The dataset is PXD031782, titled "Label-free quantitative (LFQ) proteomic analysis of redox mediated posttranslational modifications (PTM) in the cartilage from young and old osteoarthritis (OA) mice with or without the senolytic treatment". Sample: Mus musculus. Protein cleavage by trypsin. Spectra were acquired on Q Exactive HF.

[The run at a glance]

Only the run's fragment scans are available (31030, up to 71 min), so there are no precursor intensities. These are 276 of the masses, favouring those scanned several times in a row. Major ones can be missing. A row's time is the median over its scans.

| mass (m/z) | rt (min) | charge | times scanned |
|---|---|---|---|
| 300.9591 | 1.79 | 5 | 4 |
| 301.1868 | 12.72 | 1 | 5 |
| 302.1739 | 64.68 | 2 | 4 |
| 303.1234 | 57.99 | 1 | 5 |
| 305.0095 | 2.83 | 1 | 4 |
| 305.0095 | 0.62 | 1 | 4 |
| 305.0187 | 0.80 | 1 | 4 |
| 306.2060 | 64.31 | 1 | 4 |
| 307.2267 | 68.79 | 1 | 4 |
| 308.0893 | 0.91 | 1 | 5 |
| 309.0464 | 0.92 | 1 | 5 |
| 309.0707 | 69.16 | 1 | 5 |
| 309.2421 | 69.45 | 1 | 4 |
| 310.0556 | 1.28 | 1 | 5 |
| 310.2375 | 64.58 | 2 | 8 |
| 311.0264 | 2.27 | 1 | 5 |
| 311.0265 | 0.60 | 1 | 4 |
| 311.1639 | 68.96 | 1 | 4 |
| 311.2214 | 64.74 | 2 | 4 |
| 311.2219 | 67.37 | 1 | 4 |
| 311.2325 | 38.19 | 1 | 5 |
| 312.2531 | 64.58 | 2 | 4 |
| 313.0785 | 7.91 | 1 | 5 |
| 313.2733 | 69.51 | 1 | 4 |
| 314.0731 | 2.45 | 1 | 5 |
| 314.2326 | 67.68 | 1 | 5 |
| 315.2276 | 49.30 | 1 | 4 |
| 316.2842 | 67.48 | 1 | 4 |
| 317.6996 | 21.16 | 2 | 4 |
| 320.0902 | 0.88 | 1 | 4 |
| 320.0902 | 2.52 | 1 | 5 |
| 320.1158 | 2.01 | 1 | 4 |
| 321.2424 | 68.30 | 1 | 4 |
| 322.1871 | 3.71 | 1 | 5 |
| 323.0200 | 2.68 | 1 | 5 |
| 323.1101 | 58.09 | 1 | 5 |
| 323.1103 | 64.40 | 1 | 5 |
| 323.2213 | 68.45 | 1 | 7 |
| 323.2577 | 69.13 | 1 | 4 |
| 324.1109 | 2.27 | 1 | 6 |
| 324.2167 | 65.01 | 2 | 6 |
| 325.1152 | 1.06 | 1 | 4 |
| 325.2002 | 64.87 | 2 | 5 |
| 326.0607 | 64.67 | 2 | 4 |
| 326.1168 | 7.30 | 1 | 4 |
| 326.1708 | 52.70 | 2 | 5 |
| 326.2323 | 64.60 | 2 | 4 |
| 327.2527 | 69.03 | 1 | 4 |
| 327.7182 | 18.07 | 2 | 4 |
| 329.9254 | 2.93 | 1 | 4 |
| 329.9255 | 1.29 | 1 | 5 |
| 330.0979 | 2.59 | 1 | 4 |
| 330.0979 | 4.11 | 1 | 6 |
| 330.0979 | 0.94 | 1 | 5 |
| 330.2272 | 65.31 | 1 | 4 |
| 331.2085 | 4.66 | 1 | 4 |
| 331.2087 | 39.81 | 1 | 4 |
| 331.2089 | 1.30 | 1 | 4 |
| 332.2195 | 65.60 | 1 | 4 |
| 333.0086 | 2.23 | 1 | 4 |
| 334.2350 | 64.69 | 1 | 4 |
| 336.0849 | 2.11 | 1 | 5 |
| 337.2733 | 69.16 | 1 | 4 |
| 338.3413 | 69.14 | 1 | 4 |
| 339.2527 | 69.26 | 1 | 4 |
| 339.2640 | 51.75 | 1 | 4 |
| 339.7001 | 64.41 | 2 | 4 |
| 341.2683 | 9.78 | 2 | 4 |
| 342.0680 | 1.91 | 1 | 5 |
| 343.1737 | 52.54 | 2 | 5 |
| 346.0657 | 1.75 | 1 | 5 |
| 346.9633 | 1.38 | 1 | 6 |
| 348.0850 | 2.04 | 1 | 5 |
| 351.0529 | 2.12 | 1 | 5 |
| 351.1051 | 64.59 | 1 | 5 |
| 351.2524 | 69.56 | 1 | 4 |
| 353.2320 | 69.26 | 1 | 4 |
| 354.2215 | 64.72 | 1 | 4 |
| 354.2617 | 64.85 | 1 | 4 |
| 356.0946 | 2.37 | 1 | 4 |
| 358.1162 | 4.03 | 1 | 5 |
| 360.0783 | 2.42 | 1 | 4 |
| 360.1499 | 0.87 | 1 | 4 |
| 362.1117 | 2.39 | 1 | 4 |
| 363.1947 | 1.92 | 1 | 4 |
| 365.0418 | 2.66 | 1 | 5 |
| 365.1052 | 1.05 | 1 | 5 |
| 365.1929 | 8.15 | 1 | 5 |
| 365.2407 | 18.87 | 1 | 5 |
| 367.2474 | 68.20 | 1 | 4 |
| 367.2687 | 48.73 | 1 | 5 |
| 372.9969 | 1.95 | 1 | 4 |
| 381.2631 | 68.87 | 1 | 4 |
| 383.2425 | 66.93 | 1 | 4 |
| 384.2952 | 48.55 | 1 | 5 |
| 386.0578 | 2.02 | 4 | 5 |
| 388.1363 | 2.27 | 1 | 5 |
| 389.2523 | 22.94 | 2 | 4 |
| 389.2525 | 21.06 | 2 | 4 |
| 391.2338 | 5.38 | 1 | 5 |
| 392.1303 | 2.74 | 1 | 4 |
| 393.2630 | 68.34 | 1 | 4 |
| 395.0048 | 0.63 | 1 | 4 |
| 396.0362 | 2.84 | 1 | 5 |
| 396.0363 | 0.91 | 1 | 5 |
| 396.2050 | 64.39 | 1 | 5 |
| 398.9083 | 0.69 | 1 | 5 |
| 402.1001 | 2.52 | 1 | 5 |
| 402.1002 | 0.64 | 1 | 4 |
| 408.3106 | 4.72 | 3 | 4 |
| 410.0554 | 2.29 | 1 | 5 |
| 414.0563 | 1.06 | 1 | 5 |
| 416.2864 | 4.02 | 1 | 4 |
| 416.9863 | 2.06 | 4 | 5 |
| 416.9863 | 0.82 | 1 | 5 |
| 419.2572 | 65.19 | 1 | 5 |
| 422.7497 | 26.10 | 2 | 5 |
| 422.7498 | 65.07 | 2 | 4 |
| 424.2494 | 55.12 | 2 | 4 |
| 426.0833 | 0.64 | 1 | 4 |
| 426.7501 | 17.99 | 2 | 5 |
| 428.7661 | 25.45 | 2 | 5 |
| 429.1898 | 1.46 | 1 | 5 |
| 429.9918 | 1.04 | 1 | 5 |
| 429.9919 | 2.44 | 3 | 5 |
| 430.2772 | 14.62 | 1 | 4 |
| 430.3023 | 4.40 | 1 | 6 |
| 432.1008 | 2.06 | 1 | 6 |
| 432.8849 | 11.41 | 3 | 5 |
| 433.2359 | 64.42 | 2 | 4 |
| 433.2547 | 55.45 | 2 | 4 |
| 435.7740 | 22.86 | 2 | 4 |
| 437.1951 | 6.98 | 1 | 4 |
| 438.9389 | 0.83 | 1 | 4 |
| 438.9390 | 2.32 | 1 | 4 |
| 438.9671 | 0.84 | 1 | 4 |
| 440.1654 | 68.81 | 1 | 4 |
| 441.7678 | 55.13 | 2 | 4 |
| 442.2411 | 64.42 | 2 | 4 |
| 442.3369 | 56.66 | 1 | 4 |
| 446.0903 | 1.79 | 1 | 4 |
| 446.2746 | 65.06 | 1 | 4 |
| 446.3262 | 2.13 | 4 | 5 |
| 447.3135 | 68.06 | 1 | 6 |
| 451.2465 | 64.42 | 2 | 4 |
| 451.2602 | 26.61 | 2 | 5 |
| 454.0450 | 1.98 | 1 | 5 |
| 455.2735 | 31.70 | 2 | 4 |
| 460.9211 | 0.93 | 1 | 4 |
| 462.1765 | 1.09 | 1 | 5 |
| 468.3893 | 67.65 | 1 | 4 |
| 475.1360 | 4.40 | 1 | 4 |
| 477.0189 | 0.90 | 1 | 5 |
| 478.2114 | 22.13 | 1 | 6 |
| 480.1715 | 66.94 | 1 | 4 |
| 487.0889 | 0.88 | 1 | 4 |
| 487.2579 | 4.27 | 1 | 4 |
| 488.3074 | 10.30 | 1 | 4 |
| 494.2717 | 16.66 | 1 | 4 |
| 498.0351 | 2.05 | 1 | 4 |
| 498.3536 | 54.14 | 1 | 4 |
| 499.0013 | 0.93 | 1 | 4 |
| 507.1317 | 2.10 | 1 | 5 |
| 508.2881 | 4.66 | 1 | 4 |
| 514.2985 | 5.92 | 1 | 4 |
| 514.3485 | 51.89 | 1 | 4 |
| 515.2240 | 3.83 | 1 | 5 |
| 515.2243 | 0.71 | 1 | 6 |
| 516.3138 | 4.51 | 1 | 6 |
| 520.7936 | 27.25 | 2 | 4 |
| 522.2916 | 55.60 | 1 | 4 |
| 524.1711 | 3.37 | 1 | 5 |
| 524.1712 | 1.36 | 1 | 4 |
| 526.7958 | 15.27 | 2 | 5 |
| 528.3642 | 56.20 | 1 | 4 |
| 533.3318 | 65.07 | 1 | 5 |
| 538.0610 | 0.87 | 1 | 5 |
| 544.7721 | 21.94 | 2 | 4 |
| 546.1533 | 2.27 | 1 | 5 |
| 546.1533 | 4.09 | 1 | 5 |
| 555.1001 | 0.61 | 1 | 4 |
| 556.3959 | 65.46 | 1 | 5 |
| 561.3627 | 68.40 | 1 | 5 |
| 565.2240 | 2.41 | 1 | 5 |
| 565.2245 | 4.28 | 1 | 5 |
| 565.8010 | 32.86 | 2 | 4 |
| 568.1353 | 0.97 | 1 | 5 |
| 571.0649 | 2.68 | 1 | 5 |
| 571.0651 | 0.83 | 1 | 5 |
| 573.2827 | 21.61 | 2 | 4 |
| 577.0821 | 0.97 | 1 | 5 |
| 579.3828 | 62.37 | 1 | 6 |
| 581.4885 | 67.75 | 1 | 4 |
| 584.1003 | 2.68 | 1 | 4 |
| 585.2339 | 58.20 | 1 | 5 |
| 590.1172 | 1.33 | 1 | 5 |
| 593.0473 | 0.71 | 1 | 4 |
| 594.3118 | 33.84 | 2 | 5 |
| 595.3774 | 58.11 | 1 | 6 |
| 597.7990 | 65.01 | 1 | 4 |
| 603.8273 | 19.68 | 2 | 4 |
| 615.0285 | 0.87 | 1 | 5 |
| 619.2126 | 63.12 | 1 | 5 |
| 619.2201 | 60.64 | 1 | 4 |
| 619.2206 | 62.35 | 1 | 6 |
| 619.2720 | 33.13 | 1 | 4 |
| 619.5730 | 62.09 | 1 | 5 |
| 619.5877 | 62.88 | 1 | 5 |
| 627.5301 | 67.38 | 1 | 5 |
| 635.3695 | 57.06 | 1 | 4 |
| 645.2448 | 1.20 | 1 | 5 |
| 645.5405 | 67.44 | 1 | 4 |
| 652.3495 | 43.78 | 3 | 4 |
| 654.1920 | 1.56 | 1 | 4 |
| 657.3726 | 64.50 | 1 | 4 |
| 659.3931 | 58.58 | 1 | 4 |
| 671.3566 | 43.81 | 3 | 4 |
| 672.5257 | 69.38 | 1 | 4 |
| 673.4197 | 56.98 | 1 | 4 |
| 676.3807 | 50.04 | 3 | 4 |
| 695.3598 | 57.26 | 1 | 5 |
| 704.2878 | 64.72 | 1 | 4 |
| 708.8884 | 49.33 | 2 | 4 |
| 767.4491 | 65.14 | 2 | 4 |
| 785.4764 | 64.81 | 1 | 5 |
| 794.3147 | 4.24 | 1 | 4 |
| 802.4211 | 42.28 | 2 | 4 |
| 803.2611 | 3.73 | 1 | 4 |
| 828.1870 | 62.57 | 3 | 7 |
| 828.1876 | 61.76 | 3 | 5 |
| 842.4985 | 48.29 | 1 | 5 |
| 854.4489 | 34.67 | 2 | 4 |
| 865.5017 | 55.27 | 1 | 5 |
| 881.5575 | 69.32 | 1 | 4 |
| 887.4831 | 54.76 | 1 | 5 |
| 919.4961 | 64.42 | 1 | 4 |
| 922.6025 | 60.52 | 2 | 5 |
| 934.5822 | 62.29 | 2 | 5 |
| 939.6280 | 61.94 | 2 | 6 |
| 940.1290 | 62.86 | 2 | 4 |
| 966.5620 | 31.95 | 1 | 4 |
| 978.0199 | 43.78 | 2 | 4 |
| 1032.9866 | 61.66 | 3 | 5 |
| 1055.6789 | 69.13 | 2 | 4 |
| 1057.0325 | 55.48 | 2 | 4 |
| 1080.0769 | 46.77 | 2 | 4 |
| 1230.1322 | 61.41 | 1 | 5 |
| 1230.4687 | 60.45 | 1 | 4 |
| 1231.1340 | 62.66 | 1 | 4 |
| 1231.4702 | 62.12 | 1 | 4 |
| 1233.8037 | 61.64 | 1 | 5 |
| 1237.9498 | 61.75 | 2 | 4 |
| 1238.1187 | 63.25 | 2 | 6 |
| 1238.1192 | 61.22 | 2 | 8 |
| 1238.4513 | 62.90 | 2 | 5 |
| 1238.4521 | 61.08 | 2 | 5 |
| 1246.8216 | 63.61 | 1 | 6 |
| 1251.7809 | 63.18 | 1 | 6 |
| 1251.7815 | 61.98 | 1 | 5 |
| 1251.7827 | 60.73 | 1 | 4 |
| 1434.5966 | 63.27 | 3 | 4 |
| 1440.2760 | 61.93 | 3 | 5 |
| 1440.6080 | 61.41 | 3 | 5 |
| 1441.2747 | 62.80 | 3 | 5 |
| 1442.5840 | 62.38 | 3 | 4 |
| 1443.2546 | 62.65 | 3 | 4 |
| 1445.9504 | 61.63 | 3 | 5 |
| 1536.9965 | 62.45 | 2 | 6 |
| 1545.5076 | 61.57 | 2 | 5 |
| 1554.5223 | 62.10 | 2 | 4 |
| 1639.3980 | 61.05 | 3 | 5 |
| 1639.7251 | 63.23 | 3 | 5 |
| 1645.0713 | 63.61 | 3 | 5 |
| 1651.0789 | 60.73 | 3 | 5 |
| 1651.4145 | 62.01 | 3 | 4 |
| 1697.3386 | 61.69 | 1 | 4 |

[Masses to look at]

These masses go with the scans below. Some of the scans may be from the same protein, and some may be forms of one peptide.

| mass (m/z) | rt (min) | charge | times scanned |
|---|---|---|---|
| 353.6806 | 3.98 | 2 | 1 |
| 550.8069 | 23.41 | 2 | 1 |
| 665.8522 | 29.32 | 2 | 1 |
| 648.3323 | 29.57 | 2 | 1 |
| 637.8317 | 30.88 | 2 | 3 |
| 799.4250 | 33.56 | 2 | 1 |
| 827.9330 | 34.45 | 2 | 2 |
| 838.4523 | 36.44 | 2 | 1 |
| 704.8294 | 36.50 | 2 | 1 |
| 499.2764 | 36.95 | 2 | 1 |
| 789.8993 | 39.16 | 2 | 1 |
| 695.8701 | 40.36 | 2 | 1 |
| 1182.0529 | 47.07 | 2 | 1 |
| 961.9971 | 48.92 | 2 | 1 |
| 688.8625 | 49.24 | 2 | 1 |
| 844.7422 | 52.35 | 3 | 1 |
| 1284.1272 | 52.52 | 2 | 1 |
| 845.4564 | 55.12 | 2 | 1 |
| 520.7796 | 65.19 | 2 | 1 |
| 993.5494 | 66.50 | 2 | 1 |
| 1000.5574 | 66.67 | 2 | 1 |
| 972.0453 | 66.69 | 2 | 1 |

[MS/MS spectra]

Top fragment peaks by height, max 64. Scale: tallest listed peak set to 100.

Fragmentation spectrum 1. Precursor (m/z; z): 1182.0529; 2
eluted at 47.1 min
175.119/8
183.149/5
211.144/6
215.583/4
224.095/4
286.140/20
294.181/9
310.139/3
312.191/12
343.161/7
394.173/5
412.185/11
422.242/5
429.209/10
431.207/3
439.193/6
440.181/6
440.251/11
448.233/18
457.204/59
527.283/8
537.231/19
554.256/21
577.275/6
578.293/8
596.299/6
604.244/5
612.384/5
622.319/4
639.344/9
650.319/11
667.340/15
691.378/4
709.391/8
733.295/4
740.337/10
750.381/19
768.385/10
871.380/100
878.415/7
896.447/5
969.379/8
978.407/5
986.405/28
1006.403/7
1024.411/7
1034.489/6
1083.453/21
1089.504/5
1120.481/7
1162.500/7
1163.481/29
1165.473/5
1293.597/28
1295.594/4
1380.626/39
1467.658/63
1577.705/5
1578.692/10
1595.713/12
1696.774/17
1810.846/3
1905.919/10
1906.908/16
Matched peaks:
* 175.119 = y1
* 183.149 = internal-PL-CO
* 211.144 = internal-PL
* 286.140 = b2
* 294.181 = internal-PLT-H2O
* 310.139 = internal-PPD
* 312.191 = internal-PLT
* 343.161 = b3
* 429.209 = a4
* 431.207 = y3-NH3
* 439.193 = b4-H2O
* 440.181 = b4-NH3
* 440.251 = internal-PLTQ
* 448.233 = y3
* 457.204 = b4
* 527.283 = internal-PLTQS
* 537.231 = b5-NH3
* 554.256 = b5
* 577.275 = y4
* 604.244 = internal-PPDMY
* 639.344 = a6
* 650.319 = b6-NH3
* 667.340 = b6
* 740.337 = y5
* 750.381 = b7-H2O
* 768.385 = b7
* 871.380 = y6
* 896.447 = b8
* 969.379 = y7-NH3
* 986.405 = y7
* 1083.453 = y8
* 1162.500 = y9-H2O
* 1163.481 = y9-NH3
* 1293.597 = y10
* 1380.626 = y11
* 1467.658 = y12
* 1577.705 = y13-H2O
* 1578.692 = y13-NH3
* 1595.713 = y13
* 1696.774 = y14
* 1906.908 = y16
Ranking: {"(cam)-LDGNPLTQSSLPPDMYEC(cam)LR": "65%", "LD(cam)GNPLTQSSLPPDMYEC(cam)LR": "5%", "another sequence or form": "30%"}

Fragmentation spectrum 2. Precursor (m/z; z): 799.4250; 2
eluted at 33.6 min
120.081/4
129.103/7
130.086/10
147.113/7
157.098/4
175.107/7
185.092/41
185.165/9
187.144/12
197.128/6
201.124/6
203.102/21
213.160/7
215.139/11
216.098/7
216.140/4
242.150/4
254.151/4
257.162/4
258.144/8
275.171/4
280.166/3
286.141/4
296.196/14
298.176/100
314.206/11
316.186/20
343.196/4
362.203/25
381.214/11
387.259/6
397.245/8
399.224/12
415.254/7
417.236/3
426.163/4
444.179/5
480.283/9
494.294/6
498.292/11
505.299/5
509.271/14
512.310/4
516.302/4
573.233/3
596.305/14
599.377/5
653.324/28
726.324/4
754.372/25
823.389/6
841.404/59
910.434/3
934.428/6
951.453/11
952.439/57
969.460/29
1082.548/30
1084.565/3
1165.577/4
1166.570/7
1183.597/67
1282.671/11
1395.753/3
Matched peaks:
* 120.081 = immonium F
* 129.103 = y1-H2O
* 130.086 = y1-NH3
* 147.113 = y1
* 175.107 = a2
* 185.092 = b2-H2O
* 185.165 = internal-LV-CO
* 187.144 = internal-TL-CO
* 197.128 = internal-TL-H2O
* 201.124 = internal-VT
* 203.102 = b2
* 213.160 = internal-LV
* 215.139 = internal-TL
* 216.098 = internal-QS
* 216.140 = internal-TL M+1
* 242.150 = internal-IQ
* 257.162 = y2-H2O
* 258.144 = y2-NH3
* 275.171 = y2
* 296.196 = internal-TLV-H2O
* 298.176 = b3-H2O
* 314.206 = internal-TLV
* 316.186 = b3
* 343.196 = internal-TIQ
* 362.203 = y3
* 387.259 = a4
* 397.245 = b4-H2O
* 415.254 = b4
* 498.292 = b5-H2O
* 509.271 = y4
* 516.302 = b5
* 596.305 = y5
* 653.324 = y6
* 754.372 = y7
* 823.389 = y8-H2O
* 841.404 = y8
* 951.453 = y9-H2O
* 952.439 = y9-NH3
* 969.460 = y9
* 1082.548 = y10
* 1165.577 = y11-H2O
* 1166.570 = y11-NH3
* 1183.597 = y11
* 1282.671 = y12
* 1395.753 = y13
Ranking: {"TTLVTIQSTGSFSQK": "99%"}

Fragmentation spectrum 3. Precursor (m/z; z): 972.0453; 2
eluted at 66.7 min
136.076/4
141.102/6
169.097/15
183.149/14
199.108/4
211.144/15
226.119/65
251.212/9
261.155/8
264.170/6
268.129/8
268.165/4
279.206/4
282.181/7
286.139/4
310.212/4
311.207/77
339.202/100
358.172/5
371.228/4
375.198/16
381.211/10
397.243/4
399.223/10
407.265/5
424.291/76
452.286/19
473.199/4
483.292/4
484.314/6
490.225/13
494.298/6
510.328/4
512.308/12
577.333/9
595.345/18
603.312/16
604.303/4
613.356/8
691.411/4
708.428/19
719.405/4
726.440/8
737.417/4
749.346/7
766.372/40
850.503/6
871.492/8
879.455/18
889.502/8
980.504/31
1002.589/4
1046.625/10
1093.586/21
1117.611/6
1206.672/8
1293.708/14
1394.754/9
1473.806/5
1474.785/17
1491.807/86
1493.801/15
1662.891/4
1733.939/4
Matched peaks:
* 136.076 = immonium Y
* 141.102 = internal-PA-CO
* 169.097 = internal-PA
* 183.149 = a2
* 199.108 = internal-PT
* 211.144 = b2
* 226.119 = internal-PAG
* 261.155 = y2
* 264.170 = b3-H2O
* 268.129 = internal-PTS-H2O
* 268.165 = internal-GLP
* 282.181 = b3
* 286.139 = internal-PTS
* 311.207 = a4
* 339.202 = b4
* 358.172 = y3-NH3
* 375.198 = y3
* 399.223 = internal-LPTS
* 424.291 = a5
* 452.286 = b5
* 473.199 = y4-NH3
* 490.225 = y4
* 512.308 = internal-PTSLL
* 603.312 = y5
* 613.356 = internal-PTSLLT
* 719.405 = b8-H2O
* 737.417 = b8
* 749.346 = y6-NH3
* 766.372 = y6
* 850.503 = b9
* 879.455 = y7
* 980.504 = y8
* 1046.625 = b11-H2O
* 1093.586 = y9
* 1206.672 = y10
* 1293.708 = y11
* 1394.754 = y12
* 1473.806 = y13-H2O
* 1474.785 = y13-NH3
* 1491.807 = y13
Ranking: {"LPAGLPTSLLTLYLDNNK": "99%"}

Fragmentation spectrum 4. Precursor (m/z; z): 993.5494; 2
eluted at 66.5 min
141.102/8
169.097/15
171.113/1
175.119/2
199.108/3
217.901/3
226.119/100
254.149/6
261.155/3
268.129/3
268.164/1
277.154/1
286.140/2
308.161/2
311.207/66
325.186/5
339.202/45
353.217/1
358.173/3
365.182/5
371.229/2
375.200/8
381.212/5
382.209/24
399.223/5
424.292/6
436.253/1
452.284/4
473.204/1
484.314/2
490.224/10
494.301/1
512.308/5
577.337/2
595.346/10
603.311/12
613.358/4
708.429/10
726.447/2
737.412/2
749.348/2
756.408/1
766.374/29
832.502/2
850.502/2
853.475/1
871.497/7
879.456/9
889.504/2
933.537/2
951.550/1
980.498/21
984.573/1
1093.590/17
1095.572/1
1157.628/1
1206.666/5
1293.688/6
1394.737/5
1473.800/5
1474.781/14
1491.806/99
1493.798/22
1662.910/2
Relative to scan 3, this peptide measures about 43.01 Da heavier. Recurring here: that scan's y6, y7, y8, y9, y10, y11, y12 and y13. Shifted by that mass: that scan's b2 to 254.149, b3 to 325.186, b4 to 382.209.
Matched peaks:
* 141.102 = internal-PA-CO
* 169.097 = internal-PA
* 171.113 = internal-GL
* 199.108 = internal-PT
* 226.119 = internal-PAG
* 254.149 = b2
* 261.155 = y2
* 268.129 = internal-PTS-H2O
* 268.164 = internal-GLP
* 277.154 = internal-LY
* 286.140 = internal-PTS
* 325.186 = b3
* 339.202 = internal-PAGL
* 358.173 = y3-NH3
* 375.200 = y3
* 382.209 = b4
* 399.223 = internal-LPTS
* 436.253 = internal-PAGLP
* 473.204 = y4-NH3
* 490.224 = y4
* 512.308 = internal-PTSLL
* 603.311 = y5
* 613.358 = internal-PTSLLT
* 737.412 = y13-H2O 2+
* 749.348 = y6-NH3
* 766.374 = y6
* 879.456 = y7
* 980.498 = y8
* 1093.590 = y9
* 1206.666 = y10
* 1293.688 = y11
* 1394.737 = y12
* 1473.800 = y13-H2O
* 1474.781 = y13-NH3
* 1491.806 = y13
Ranking: {"(carb)-LPAGLPTSLLTLYLDNNK": "85%", "another sequence or form": "15%"}

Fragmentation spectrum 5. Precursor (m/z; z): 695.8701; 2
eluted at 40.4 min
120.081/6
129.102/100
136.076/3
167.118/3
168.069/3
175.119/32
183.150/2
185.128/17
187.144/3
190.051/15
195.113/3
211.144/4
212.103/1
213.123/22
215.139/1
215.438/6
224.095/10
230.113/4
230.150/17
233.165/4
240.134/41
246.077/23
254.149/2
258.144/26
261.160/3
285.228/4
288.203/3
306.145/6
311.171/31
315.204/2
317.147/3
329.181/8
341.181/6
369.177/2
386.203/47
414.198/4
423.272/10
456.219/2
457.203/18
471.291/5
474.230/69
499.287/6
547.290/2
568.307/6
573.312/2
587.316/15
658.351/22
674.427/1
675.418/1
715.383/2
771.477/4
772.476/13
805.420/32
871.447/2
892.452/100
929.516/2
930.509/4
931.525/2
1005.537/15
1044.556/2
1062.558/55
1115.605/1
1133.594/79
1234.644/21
Matched peaks:
* 120.081 = immonium F
* 129.102 = a1
* 175.119 = y1
* 183.150 = internal-IP-CO
* 185.128 = internal-AI
* 211.144 = internal-IP
* 212.103 = internal-TAG-H2O
* 230.113 = internal-TAG
* 230.150 = a2
* 240.134 = b2-H2O
* 258.144 = b2
* 306.145 = internal-SFA
* 311.171 = b3-H2O
* 329.181 = b3
* 386.203 = b4
* 456.219 = y4-H2O
* 457.203 = y4-NH3
* 471.291 = a5
* 474.230 = y4
* 499.287 = b5
* 568.307 = b6-H2O
* 587.316 = y5
* 658.351 = y6
* 715.383 = b7-H2O
* 805.420 = y7
* 892.452 = y8
* 1005.537 = y9
* 1044.556 = y10-H2O
* 1062.558 = y10
* 1133.594 = y11
* 1234.644 = y12
Ranking: {"(cam)-VTAGISFAIPSDR": "85%", "another sequence or form": "15%"}

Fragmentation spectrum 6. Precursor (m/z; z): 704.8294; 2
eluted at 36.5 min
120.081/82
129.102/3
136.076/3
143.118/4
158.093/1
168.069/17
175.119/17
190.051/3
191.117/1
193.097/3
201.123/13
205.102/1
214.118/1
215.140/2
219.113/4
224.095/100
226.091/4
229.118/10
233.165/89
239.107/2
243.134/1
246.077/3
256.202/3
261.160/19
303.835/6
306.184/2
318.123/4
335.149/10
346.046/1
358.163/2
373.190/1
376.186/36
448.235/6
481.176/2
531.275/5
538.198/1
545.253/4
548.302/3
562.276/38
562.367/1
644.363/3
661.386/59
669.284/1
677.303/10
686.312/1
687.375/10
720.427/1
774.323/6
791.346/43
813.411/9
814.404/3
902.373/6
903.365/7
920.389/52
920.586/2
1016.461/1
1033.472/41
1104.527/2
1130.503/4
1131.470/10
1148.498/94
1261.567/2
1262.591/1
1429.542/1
Matched peaks:
* 120.081 = immonium F
* 158.093 = y1-NH3
* 175.119 = y1
* 201.123 = internal-ID-CO
* 215.140 = internal-LE-CO
* 229.118 = internal-ID
* 233.165 = a2
* 243.134 = internal-LE
* 261.160 = b2
* 318.123 = y2-NH3
* 335.149 = y2
* 358.163 = internal-DLE
* 376.186 = b3
* 448.235 = y3
* 545.253 = y4-NH3
* 562.276 = y4
* 677.303 = y5
* 774.323 = y6-NH3
* 791.346 = y6
* 902.373 = y7-H2O
* 903.365 = y7-NH3
* 920.389 = y7
* 1033.472 = y8
* 1131.470 = y9-NH3
* 1148.498 = y9
Ranking: {"FIDLENDNLC(cam)R": "99%"}

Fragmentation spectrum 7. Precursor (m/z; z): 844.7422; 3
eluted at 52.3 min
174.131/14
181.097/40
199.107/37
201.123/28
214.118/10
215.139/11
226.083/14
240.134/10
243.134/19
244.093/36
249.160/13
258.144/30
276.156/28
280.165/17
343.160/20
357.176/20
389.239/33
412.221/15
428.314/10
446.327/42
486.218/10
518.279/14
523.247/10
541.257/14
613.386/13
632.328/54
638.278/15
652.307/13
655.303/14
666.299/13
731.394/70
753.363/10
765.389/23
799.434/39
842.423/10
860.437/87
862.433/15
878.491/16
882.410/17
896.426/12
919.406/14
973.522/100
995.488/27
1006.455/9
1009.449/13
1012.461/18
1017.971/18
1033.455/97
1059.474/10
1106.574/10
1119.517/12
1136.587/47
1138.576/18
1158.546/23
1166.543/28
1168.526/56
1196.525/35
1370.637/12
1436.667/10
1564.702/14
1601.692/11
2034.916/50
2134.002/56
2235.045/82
Matched peaks:
* 201.123 = b2
* 258.144 = y2-H2O
* 276.156 = y2
* 280.165 = b3-H2O
* 343.160 = internal-VNE
* 357.176 = internal-ENL
* 389.239 = y3
* 412.221 = internal-PTVN
* 486.218 = internal-ENLE
* 518.279 = y4
* 632.328 = y5
* 652.307 = y10-H2O 2+
* 655.303 = internal-PTVNEN
* 731.394 = y6
* 882.410 = y7
* 896.426 = y14 2+
* 995.488 = y8
* 1009.449 = y16-NH3 2+
* 1017.971 = y16 2+
* 1158.546 = y9
* 1166.543 = y19 2+
* 1564.702 = y12
* 2034.916 = y16
* 2134.002 = y17
* 2235.045 = y18
Ranking: {"SIPTVNENLENYYLEVNELEK with a sodium ion in place of a proton (+21.982 Da); the site is not settled": "90%"}

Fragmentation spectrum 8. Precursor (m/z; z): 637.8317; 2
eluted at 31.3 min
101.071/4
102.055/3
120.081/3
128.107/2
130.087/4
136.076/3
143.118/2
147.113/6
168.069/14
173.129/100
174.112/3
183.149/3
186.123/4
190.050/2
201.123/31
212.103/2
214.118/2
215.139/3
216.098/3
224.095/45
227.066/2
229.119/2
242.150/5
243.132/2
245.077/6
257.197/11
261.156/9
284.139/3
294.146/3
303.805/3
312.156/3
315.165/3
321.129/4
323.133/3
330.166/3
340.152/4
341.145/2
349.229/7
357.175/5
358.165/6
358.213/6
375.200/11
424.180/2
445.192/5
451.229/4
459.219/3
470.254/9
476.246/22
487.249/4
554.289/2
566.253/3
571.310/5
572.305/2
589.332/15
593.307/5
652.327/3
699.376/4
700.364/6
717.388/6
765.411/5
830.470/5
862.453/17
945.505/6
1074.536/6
Matched peaks:
* 101.071 = immonium Q
* 130.087 = y1-NH3
* 147.113 = y1
* 173.129 = a2
* 201.123 = b2
* 215.139 = internal-LT
* 216.098 = internal-TN
* 229.119 = internal-DL
* 242.150 = internal-LQ
* 243.132 = internal-LQ(deam)
* 245.077 = internal-Q(deam)D
* 261.156 = y2
* 312.156 = b3-H2O
* 330.166 = b3
* 357.175 = internal-DLQ
* 375.200 = y3
* 445.192 = b4
* 459.219 = y4-NH3
* 476.246 = y4
* 572.305 = y5-NH3
* 589.332 = y5
* 699.376 = y6-H2O
* 700.364 = y6-NH3
* 717.388 = y6
* 830.470 = y7
* 945.505 = y8
* 1074.536 = y9
Ranking: {"SLQ(deam)DLQLTNNK": "99%"}

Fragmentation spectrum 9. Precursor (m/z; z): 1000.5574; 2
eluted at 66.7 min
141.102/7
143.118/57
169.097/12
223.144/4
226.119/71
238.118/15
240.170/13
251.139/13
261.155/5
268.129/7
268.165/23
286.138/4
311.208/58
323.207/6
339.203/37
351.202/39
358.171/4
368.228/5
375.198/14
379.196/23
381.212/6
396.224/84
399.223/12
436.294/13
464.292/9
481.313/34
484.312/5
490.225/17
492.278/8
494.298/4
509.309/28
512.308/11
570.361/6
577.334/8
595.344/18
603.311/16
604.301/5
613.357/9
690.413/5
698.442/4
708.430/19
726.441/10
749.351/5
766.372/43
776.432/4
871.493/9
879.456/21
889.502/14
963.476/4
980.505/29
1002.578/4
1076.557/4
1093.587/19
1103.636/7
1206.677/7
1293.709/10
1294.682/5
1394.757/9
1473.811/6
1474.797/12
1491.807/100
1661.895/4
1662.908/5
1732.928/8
Compared with scan 3, this peptide measures about 57.02 Da heavier. The peaks in common include scan 3's y6, y7, y8, y9, y10, y11, y12 and y13. Moved by the same mass: scan 3's b2 to 268.165, b3 to 339.203, b4 to 396.224, b5 to 509.309.
Matched peaks:
* 141.102 = internal-PA-CO
* 143.118 = a1
* 169.097 = internal-PA
* 226.119 = internal-PAG
* 240.170 = a2
* 261.155 = y2
* 268.129 = internal-PTS-H2O
* 268.165 = b2
* 286.138 = internal-PTS
* 311.208 = a3
* 339.203 = b3
* 358.171 = y3-NH3
* 368.228 = a4
* 375.198 = y3
* 396.224 = b4
* 399.223 = internal-LPTS
* 481.313 = a5
* 490.225 = y4
* 509.309 = b5
* 512.308 = internal-PTSLL
* 603.311 = y5
* 613.357 = internal-PTSLLT
* 749.351 = y6-NH3
* 766.372 = y6
* 776.432 = b8-H2O
* 879.456 = y7
* 963.476 = y8-NH3
* 980.505 = y8
* 1076.557 = y9-NH3
* 1093.587 = y9
* 1103.636 = b11-H2O
* 1206.677 = y10
* 1293.709 = y11
* 1394.757 = y12
* 1491.807 = y13
* 1661.895 = y15
* 1662.908 = y15 M+1
* 1732.928 = y16
Ranking: {"(cam)-LPAGLPTSLLTLYLDNNK": "70%", "another sequence or form": "30%"}

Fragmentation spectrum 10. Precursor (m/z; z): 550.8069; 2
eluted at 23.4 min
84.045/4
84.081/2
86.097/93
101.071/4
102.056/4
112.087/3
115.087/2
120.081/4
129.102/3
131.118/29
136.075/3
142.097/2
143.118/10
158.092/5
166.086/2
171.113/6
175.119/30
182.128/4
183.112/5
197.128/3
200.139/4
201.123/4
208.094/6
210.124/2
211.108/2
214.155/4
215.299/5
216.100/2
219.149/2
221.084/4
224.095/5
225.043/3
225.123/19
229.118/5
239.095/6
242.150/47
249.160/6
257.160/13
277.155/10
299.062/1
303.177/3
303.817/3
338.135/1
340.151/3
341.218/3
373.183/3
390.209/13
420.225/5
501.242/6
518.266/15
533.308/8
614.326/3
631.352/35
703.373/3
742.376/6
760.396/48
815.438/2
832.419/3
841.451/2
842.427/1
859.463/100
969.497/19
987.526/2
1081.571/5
Matched peaks:
* 84.045 = immonium E-H2O
* 86.097 = immonium L/I
* 101.071 = immonium Q
* 102.056 = immonium E
* 112.087 = immonium R-NH3
* 158.092 = y1-NH3
* 175.119 = y1
* 201.123 = internal-VE-CO
* 211.108 = internal-VE-H2O
* 214.155 = a2
* 216.100 = internal-QS
* 225.123 = b2-NH3
* 229.118 = internal-VE
* 242.150 = b2
* 303.177 = y3
* 341.218 = b3
* 373.183 = y4-NH3
* 390.209 = y4
* 501.242 = y5-NH3
* 518.266 = y5
* 614.326 = y6-NH3
* 631.352 = y6
* 760.396 = y7
* 841.451 = y8-H2O
* 859.463 = y8
* 987.526 = y9
Ranking: {"IQVELQSGAR": "99%"}

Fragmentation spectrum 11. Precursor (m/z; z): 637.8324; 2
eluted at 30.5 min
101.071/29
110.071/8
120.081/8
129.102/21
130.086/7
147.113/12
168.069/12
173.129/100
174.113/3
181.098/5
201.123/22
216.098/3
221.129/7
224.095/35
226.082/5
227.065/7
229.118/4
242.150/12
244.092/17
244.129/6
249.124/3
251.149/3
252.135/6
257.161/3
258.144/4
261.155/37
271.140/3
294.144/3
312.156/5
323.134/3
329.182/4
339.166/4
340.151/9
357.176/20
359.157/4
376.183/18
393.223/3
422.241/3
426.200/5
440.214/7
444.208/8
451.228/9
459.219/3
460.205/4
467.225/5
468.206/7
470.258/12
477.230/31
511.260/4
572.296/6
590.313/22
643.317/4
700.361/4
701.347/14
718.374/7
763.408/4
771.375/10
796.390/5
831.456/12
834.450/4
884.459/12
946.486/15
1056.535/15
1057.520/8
The same precursor as scan 8. A modification may sit on another residue here, which would move the fragments between the two sites. The peaks in common include that scan's b2, y1 and y2.
Matched peaks:
* 101.071 = immonium Q
* 129.102 = y1-H2O
* 130.086 = y1-NH3
* 147.113 = y1
* 173.129 = a2
* 201.123 = b2
* 216.098 = internal-QD-CO
* 229.118 = internal-DL
* 242.150 = internal-LQ
* 244.092 = internal-QD
* 244.129 = y2-NH3
* 261.155 = y2
* 312.156 = b3-NH3
* 329.182 = b3
* 357.176 = internal-LQD
* 359.157 = y3-NH3
* 376.183 = y3
* 426.200 = b4-H2O
* 444.208 = b4
* 459.219 = y4-H2O
* 460.205 = y4-NH3
* 470.258 = internal-LQDL
* 477.230 = y4
* 590.313 = y5
* 700.361 = y6-H2O
* 701.347 = y6-NH3
* 718.374 = y6
* 831.456 = y7
* 946.486 = y8
* 1056.535 = y9-H2O
* 1057.520 = y9-NH3
Ranking: {"SLQDLQLTN(deam)NK": "95%", "SLQDLQLTNN(deam)K": "5%"}

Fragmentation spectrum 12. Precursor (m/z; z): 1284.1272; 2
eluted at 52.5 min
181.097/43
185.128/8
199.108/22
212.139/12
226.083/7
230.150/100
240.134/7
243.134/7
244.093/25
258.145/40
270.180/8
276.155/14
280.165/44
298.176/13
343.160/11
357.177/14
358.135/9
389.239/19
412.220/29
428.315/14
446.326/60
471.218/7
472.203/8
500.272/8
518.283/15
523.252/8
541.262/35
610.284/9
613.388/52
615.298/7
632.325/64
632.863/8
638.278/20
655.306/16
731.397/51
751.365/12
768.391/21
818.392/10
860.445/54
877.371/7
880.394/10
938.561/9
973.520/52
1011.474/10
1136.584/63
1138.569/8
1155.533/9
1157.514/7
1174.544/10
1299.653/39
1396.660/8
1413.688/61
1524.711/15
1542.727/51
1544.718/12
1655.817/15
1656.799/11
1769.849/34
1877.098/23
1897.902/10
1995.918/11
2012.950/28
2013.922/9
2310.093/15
Matched peaks:
* 181.097 = internal-PT-H2O
* 199.108 = internal-PT
* 226.083 = internal-NE-H2O
* 230.150 = a2
* 240.134 = b2-H2O
* 243.134 = internal-LE
* 244.093 = internal-NE
* 258.145 = b2
* 276.155 = y2
* 280.165 = internal-PTV-H2O
* 298.176 = internal-PTV
* 343.160 = internal-VNE
* 357.177 = internal-ENL
* 358.135 = internal-NEN
* 389.239 = y3
* 412.220 = internal-PTVN
* 471.218 = internal-NENL
* 472.203 = internal-EVNE
* 500.272 = y4-H2O
* 518.283 = y4
* 541.262 = internal-PTVNE
* 615.298 = y5-NH3
* 632.325 = y5
* 655.306 = internal-PTVNEN
* 731.397 = y6
* 860.445 = y7
* 973.520 = y8
* 1136.584 = y9
* 1299.653 = y10
* 1396.660 = y11-NH3
* 1413.688 = y11
* 1524.711 = y12-H2O
* 1542.727 = y12
* 1655.817 = y13
* 1769.849 = y14
* 1995.918 = y16-NH3
* 2012.950 = y16
* 2310.093 = y19
Ranking: {"(cam)-SIPTVNENLENYYLEVNELEK": "40%", "another sequence or form": "60%"}

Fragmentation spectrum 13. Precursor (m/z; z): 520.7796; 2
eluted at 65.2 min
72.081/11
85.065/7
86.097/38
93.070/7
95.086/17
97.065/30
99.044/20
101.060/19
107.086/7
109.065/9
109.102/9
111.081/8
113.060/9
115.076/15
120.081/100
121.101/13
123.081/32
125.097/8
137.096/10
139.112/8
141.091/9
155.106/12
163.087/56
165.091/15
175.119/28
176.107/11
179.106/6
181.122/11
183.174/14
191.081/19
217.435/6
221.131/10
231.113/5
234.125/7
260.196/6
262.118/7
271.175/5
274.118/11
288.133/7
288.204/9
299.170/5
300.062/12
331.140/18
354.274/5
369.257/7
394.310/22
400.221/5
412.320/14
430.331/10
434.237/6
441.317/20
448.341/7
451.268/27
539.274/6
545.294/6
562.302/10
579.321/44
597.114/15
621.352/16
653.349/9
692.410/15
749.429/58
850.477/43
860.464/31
Matched peaks:
* 86.097 = immonium L/I
* 120.081 = immonium F
* 163.087 = a1
* 175.119 = y1
* 191.081 = b1
* 271.175 = y2-NH3
* 274.118 = b2-H2O
* 288.204 = y2
* 299.170 = internal-GLQ
* 331.140 = b3-H2O
* 400.221 = internal-TGLQ
* 434.237 = y3-NH3
* 451.268 = y3
* 562.302 = y4-NH3
* 579.321 = y4
* 692.410 = y5
* 749.429 = y6
* 850.477 = y7
Ranking: {"(carb)-FTGLQYLR": "90%"}

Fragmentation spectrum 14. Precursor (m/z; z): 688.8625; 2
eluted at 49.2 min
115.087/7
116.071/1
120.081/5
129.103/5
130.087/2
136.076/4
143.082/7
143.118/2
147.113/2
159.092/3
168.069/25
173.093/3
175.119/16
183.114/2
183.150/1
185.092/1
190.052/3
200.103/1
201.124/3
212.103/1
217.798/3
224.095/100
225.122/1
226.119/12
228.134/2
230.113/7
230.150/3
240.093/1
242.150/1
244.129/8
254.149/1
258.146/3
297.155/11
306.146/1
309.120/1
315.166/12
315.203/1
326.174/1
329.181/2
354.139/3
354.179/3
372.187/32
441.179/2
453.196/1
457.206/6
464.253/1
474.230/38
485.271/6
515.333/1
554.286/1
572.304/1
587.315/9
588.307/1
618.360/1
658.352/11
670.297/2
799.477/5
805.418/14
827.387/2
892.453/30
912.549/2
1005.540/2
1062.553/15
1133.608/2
Compared with scan 5, this peptide measures about 14.02 Da lighter. Shared peaks include scan 5's y1, y4, y5, y6, y7, y8, y9 and y10. Shifted by that mass: that scan's b2 to 244.129, b3 to 315.166, b4 to 372.187, b5 to 485.271.
Matched peaks:
* 115.087 = a1
* 120.081 = immonium F
* 143.082 = b1
* 173.093 = internal-TA
* 175.119 = y1
* 183.114 = internal-IS-H2O
* 185.092 = internal-PS
* 201.124 = internal-IS
* 212.103 = internal-TAG-H2O
* 226.119 = b2-H2O
* 230.113 = internal-TAG
* 242.150 = internal-AGI
* 244.129 = b2
* 258.146 = internal-GIS
* 297.155 = b3-H2O
* 306.146 = internal-SFA
* 315.166 = b3
* 329.181 = internal-AGIS
* 354.179 = b4-H2O
* 372.187 = b4
* 457.206 = y4-NH3
* 474.230 = y4
* 485.271 = b5
* 572.304 = b6
* 587.315 = y5
* 658.352 = y6
* 805.418 = y7
* 892.453 = y8
* 1005.540 = y9
* 1062.553 = y10
Ranking: {"(carb)-VTAGISFAIPSDR": "90%"}

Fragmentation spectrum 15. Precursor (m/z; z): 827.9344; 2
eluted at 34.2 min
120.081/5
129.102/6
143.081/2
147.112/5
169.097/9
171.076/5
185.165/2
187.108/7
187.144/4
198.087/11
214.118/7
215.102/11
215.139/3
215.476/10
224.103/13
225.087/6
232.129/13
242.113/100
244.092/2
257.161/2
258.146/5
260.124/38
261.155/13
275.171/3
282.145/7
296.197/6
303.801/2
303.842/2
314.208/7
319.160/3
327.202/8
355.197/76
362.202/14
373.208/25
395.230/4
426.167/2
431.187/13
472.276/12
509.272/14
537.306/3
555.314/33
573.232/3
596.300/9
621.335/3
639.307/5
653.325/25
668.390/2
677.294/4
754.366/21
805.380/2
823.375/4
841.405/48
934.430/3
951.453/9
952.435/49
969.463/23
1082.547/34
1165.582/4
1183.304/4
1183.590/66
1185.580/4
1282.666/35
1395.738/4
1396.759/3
Compared with scan 2, the neutral mass is about 57.02 Da heavier. Shared peaks include scan 2's y6, y7, y8, y9, y10, y11, y12 and y13. Shifted by that mass: that scan's b2 to 260.124, b3 to 373.208, b4 to 472.276.
Matched peaks:
* 120.081 = immonium F
* 129.102 = y1-H2O
* 147.112 = y1
* 187.144 = internal-TL-CO
* 215.139 = internal-TL
* 232.129 = a2
* 242.113 = b2-H2O
* 257.161 = y2-H2O
* 258.146 = y2-NH3
* 260.124 = b2
* 275.171 = y2
* 296.197 = internal-TLV-H2O
* 314.208 = internal-TLV
* 355.197 = b3-H2O
* 362.202 = y3
* 373.208 = b3
* 472.276 = b4
* 509.272 = y4
* 555.314 = b5-H2O
* 596.300 = y5
* 653.325 = y6
* 754.366 = y7
* 841.405 = y8
* 951.453 = y9-H2O
* 952.435 = y9-NH3
* 969.463 = y9
* 1082.547 = y10
* 1165.582 = y11-H2O
* 1183.590 = y11
* 1282.666 = y12
* 1395.738 = y13
Ranking: {"(cam)-TTLVTIQSTGSFSQK": "65%", "another sequence or form": "35%"}

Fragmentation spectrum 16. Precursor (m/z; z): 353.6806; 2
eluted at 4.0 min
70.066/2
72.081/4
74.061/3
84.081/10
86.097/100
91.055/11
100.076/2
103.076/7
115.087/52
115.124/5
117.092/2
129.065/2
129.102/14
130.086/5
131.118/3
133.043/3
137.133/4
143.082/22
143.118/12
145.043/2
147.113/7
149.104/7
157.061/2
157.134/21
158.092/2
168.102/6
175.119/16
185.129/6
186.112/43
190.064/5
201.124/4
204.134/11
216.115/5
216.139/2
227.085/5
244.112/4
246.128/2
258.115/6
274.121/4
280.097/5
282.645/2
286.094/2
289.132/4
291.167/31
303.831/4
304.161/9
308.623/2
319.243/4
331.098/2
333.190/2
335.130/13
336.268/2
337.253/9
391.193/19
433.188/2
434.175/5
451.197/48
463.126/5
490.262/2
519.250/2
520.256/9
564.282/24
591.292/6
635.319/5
Matched peaks:
* 84.081 = immonium K-NH3
* 86.097 = immonium L/I
* 115.087 = a2
* 129.102 = y1-H2O
* 130.086 = y1-NH3
* 133.043 = immonium C(cam)
* 143.082 = b2
* 147.113 = y1
* 157.134 = internal-AI-CO
* 185.129 = internal-AI
* 204.134 = y2
* 246.128 = internal-IC(cam)-CO
* 274.121 = internal-IC(cam)
* 282.645 = y5 2+
* 291.167 = y3
* 433.188 = y4-H2O
* 434.175 = y4-NH3
* 451.197 = y4
* 564.282 = y5
* 635.319 = y6
Ranking: {"AAIC(cam)SGK": "99%"}

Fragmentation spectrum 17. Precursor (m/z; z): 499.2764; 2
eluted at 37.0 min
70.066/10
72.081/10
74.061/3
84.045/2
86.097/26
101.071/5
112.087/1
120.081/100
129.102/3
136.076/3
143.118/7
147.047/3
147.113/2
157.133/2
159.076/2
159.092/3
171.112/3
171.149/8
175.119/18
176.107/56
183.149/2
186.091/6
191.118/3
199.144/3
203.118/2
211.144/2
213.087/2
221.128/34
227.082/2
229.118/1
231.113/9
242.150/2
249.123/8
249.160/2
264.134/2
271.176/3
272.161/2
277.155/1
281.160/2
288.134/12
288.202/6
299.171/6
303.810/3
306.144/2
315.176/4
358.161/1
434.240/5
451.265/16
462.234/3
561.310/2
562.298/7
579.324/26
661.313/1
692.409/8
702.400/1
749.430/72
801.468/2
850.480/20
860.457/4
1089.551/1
Compared with scan 13, this peptide measures about 43.01 Da lighter. Shared peaks include scan 13's y1, y2, y3, y4, y5, y6 and y7.
Matched peaks:
* 74.061 = immonium T
* 84.045 = immonium Q-NH3
* 86.097 = immonium L/I
* 101.071 = immonium Q
* 112.087 = immonium R-NH3
* 120.081 = immonium F
* 136.076 = immonium Y
* 143.118 = internal-GL-CO
* 159.076 = internal-TG
* 171.112 = internal-GL
* 175.119 = y1
* 221.128 = a2
* 231.113 = b2-H2O
* 242.150 = internal-LQ
* 249.123 = b2
* 249.160 = internal-YL-CO
* 271.176 = y2-NH3
* 272.161 = internal-TGL
* 277.155 = internal-YL
* 288.134 = b3-H2O
* 288.202 = y2
* 299.171 = internal-GLQ
* 306.144 = b3
* 434.240 = y3-NH3
* 451.265 = y3
* 462.234 = internal-GLQY
* 561.310 = y4-H2O
* 562.298 = y4-NH3
* 579.324 = y4
* 692.409 = y5
* 749.430 = y6
* 850.480 = y7
Ranking: {"FTGLQYLR": "99%"}

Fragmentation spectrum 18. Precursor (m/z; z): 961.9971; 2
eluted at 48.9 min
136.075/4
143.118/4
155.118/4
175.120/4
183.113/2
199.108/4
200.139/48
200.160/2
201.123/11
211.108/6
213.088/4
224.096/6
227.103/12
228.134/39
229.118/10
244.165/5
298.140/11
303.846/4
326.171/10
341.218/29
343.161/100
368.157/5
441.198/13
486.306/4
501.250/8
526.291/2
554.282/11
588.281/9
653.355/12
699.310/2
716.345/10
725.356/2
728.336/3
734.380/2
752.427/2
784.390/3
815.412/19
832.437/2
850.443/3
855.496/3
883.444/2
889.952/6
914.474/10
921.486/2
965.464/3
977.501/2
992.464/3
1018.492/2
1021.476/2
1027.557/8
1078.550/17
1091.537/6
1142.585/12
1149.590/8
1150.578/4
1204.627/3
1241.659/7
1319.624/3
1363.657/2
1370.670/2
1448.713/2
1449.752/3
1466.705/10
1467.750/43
Matched peaks:
* 199.108 = internal-PE-CO
* 200.139 = a2
* 201.123 = internal-LD-CO
* 227.103 = internal-PE
* 228.134 = b2
* 229.118 = internal-LD
* 244.165 = y2
* 326.171 = internal-DIP
* 341.218 = y3
* 343.161 = b3
* 441.198 = internal-PEVD
* 501.250 = y4
* 554.282 = internal-PEVDL
* 588.281 = y5
* 653.355 = internal-PEVDLV
* 699.310 = y6-NH3
* 716.345 = y6
* 734.380 = y13 2+
* 815.412 = y7
* 914.474 = y8
* 1027.557 = y9
* 1142.585 = y10
* 1241.659 = y11
* 1449.752 = y13-H2O
* 1467.750 = y13
Ranking: {"(cam)-GLDIPEVDLVVQSC(cam)PPK": "75%", "another sequence or form": "25%"}

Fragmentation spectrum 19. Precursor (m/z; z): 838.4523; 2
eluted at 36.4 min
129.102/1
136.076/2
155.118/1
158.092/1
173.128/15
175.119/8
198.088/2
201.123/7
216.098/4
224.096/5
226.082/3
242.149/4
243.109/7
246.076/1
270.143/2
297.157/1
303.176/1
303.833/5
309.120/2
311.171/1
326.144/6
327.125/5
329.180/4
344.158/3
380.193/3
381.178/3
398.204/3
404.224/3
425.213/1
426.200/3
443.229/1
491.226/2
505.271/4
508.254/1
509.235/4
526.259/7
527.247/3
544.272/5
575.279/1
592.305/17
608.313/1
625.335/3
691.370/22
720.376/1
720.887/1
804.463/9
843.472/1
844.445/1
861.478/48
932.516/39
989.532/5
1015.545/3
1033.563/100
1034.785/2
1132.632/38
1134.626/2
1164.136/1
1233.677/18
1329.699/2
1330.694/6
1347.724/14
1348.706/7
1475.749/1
Matched peaks:
* 158.092 = y1-NH3
* 173.128 = a2
* 175.119 = y1
* 198.088 = internal-NT-H2O
* 201.123 = b2
* 216.098 = internal-NT
* 242.149 = internal-LQ
* 243.109 = internal-QN
* 303.176 = y2
* 311.171 = b3-H2O
* 326.144 = internal-QNT-H2O
* 329.180 = b3
* 344.158 = internal-QNT
* 404.224 = y3
* 425.213 = b4-H2O
* 426.200 = b4-NH3
* 443.229 = b4
* 505.271 = y4
* 526.259 = b5-H2O
* 527.247 = b5-NH3
* 544.272 = b5
* 575.279 = y5-NH3
* 592.305 = y5
* 625.335 = b6-H2O
* 691.370 = y6
* 804.463 = y7
* 843.472 = y8-H2O
* 844.445 = y8-NH3
* 861.478 = y8
* 932.516 = y9
* 1015.545 = y10-H2O
* 1033.563 = y10
* 1132.632 = y11
* 1233.677 = y12
* 1330.694 = y13-NH3
* 1347.724 = y13
Ranking: {"SLQNTVTAGIVSTTQR": "99%"}

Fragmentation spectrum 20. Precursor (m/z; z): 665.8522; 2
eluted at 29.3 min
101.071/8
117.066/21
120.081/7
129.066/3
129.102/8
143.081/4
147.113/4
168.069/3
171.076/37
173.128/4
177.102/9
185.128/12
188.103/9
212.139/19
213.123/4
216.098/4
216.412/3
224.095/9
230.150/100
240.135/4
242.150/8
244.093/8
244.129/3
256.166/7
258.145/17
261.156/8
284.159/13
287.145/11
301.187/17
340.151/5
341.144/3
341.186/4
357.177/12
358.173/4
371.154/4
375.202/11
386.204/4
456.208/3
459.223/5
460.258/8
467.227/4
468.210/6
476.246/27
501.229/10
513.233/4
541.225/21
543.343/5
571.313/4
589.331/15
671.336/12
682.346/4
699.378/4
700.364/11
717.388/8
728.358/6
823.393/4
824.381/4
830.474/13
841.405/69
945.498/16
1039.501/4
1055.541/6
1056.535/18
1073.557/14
Relative to scan 8, this peptide measures about 56.04 Da heavier. Recurring here: scan 8's y1, y2, y3, y4, y5, y6, y7 and y8. Moved by the same mass: scan 8's b3 to 386.204, b4 to 501.229.
Matched peaks:
* 101.071 = immonium Q
* 117.066 = a1
* 129.102 = y1-H2O
* 147.113 = y1
* 188.103 = internal-TN-CO
* 216.098 = internal-TN
* 230.150 = a2
* 240.135 = b2-H2O
* 242.150 = internal-LQ
* 244.093 = internal-QD
* 244.129 = y2-NH3
* 258.145 = b2
* 261.156 = y2
* 357.177 = internal-LQD
* 358.173 = y3-NH3
* 375.202 = y3
* 386.204 = b3
* 459.223 = y4-NH3
* 476.246 = y4
* 501.229 = b4
* 589.331 = y5
* 699.378 = y6-H2O
* 700.364 = y6-NH3
* 717.388 = y6
* 830.474 = y7
* 945.498 = y8
* 1055.541 = y9-H2O
* 1056.535 = y9-NH3
* 1073.557 = y9
Ranking: {"(cam)-SLQDLQLTNNK": "65%", "another sequence or form": "35%"}

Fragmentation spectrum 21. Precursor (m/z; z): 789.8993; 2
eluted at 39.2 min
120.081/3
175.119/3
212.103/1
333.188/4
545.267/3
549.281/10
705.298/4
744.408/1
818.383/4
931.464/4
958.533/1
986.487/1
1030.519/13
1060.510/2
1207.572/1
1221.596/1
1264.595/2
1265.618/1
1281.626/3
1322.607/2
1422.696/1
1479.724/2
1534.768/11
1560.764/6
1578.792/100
Matched peaks:
* 175.119 = y1
* 549.281 = y4
* 1030.519 = b10
* 1264.595 = y11-NH3
* 1281.626 = y11
* 1479.724 = y13
* 1578.792 = p
Ranking: {"VPTPNVSVVDLTC(cam)R and a sodium ion in place of a proton (+21.982 Da), position not fixed by the fragments": "40%", "another sequence or form": "60%"}

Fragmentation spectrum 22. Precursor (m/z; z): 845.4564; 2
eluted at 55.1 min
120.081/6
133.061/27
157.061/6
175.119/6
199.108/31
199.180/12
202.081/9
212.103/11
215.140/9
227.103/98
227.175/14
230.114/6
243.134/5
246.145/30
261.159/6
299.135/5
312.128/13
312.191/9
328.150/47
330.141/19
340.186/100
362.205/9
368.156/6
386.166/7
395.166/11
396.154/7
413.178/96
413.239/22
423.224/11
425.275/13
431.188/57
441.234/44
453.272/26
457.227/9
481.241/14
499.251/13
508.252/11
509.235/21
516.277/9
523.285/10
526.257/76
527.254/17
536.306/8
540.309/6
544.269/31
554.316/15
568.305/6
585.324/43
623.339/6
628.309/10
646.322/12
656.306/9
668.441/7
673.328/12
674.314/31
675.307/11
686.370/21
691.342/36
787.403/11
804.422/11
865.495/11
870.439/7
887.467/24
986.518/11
Matched peaks:
* 120.081 = immonium F
* 133.061 = y1
* 199.108 = internal-TP
* 199.180 = internal-II-CO
* 202.081 = b2
* 212.103 = internal-QT-H2O
* 215.140 = internal-TL
* 227.103 = internal-PE
* 227.175 = internal-II
* 230.114 = internal-QT
* 243.134 = internal-EI
* 246.145 = y2
* 261.159 = internal-LF
* 312.128 = b3-H2O
* 328.150 = internal-TPE
* 330.141 = b3
* 340.186 = internal-PEI
* 362.205 = internal-TLF
* 413.178 = b4-H2O
* 431.188 = b4
* 441.234 = internal-TPEI
* 453.272 = internal-PEII
* 516.277 = a5
* 526.257 = b5-H2O
* 544.269 = b5
* 585.324 = y5
* 673.328 = b6-H2O
* 674.314 = b6-NH3
* 686.370 = y6
* 691.342 = b6
* 787.403 = b7-NH3
* 804.422 = b7
* 887.467 = b8-H2O
Ranking: {"(cam)-GSQTLFLTVTPEIIN": "75%", "another sequence or form": "25%"}

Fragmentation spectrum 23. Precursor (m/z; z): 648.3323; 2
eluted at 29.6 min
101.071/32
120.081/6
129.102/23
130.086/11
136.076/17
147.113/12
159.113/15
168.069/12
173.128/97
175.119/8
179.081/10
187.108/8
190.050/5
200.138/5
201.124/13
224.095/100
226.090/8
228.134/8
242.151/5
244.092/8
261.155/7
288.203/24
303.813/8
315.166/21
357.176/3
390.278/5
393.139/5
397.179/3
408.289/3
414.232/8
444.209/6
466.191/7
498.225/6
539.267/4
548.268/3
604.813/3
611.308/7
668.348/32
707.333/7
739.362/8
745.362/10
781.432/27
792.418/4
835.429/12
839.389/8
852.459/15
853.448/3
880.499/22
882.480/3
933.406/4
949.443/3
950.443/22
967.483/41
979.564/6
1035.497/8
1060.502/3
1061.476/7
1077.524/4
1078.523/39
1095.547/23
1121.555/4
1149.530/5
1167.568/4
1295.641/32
Matched peaks: no ion series assigned
Ranking: unknown

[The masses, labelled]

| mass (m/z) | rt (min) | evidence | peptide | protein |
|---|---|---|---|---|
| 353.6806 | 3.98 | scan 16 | AAIC(cam)SGK | Gapdh |
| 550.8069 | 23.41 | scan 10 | IQVELQSGAR | Htra4 |
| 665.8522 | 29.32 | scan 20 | (cam)-SLQDLQLTNNK (uncertain) | Lum, if the peptide is right |
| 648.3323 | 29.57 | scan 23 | unassigned | - |
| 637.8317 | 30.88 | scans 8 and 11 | SLQ(deam)DLQLTNNK | Lum |
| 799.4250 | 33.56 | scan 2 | TTLVTIQSTGSFSQK | Mug1 |
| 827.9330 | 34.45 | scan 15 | (cam)-TTLVTIQSTGSFSQK (uncertain) | Mug1, if the peptide is right |
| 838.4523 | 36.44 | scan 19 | SLQNTVTAGIVSTTQR | Htra4 |
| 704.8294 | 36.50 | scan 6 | FIDLENDNLC(cam)R | Pcolce2 |
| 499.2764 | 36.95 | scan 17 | FTGLQYLR | Lum |
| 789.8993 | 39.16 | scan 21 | VPTPNVSVVDLTC(cam)R, carrying a sodium ion in place of a proton (+21.982 Da) at an undetermined site (only a guess) | Gapdh (or a close relative), if the peptide is right |
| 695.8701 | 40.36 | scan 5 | (cam)-VTAGISFAIPSDR | Htra4 (or a close relative) |
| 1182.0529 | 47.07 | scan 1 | (cam)-LDGNPLTQSSLPPDMYEC(cam)LR (uncertain) | Lum, if the peptide is right |
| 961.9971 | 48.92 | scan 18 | (cam)-GLDIPEVDLVVQSC(cam)PPK (uncertain) | Ddx21, if the peptide is right |
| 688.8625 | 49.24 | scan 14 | (carb)-VTAGISFAIPSDR | Htra4 (or a close relative) |
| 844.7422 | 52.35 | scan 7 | SIPTVNENLENYYLEVNELEK, carrying a sodium ion in place of a proton (+21.982 Da) at an undetermined site | Lum |
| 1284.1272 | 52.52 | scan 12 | (cam)-SIPTVNENLENYYLEVNELEK (only a guess) | Lum, if the peptide is right |
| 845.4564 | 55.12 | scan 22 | (cam)-GSQTLFLTVTPEIIN (uncertain) | Htra4, if the peptide is right |
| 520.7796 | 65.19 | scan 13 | (carb)-FTGLQYLR | Lum |
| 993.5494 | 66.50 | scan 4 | (carb)-LPAGLPTSLLTLYLDNNK | Lum |
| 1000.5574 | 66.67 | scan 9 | (cam)-LPAGLPTSLLTLYLDNNK (uncertain) | Lum, if the peptide is right |
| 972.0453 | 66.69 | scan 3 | LPAGLPTSLLTLYLDNNK | Lum |

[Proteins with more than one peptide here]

- Scans 3, 4, 7, 8, 11, 13 and 17: 4 peptides of Lumican (Lum, P51885). These scans cover residues 138-148, 199-216, 228-235 and 268-288 of its 338 residues. Scans 1, 9, 12 and 20 may belong here too.
- Scans 5, 10, 14 and 19: 3 peptides of Serine protease HTRA4 (Htra4, A2RT60). These scans cover residues 232-241, 291-306 and 351-363 of its 483 residues. 1 of the peptides could also come from a close relative. Scan 22 may belong here too.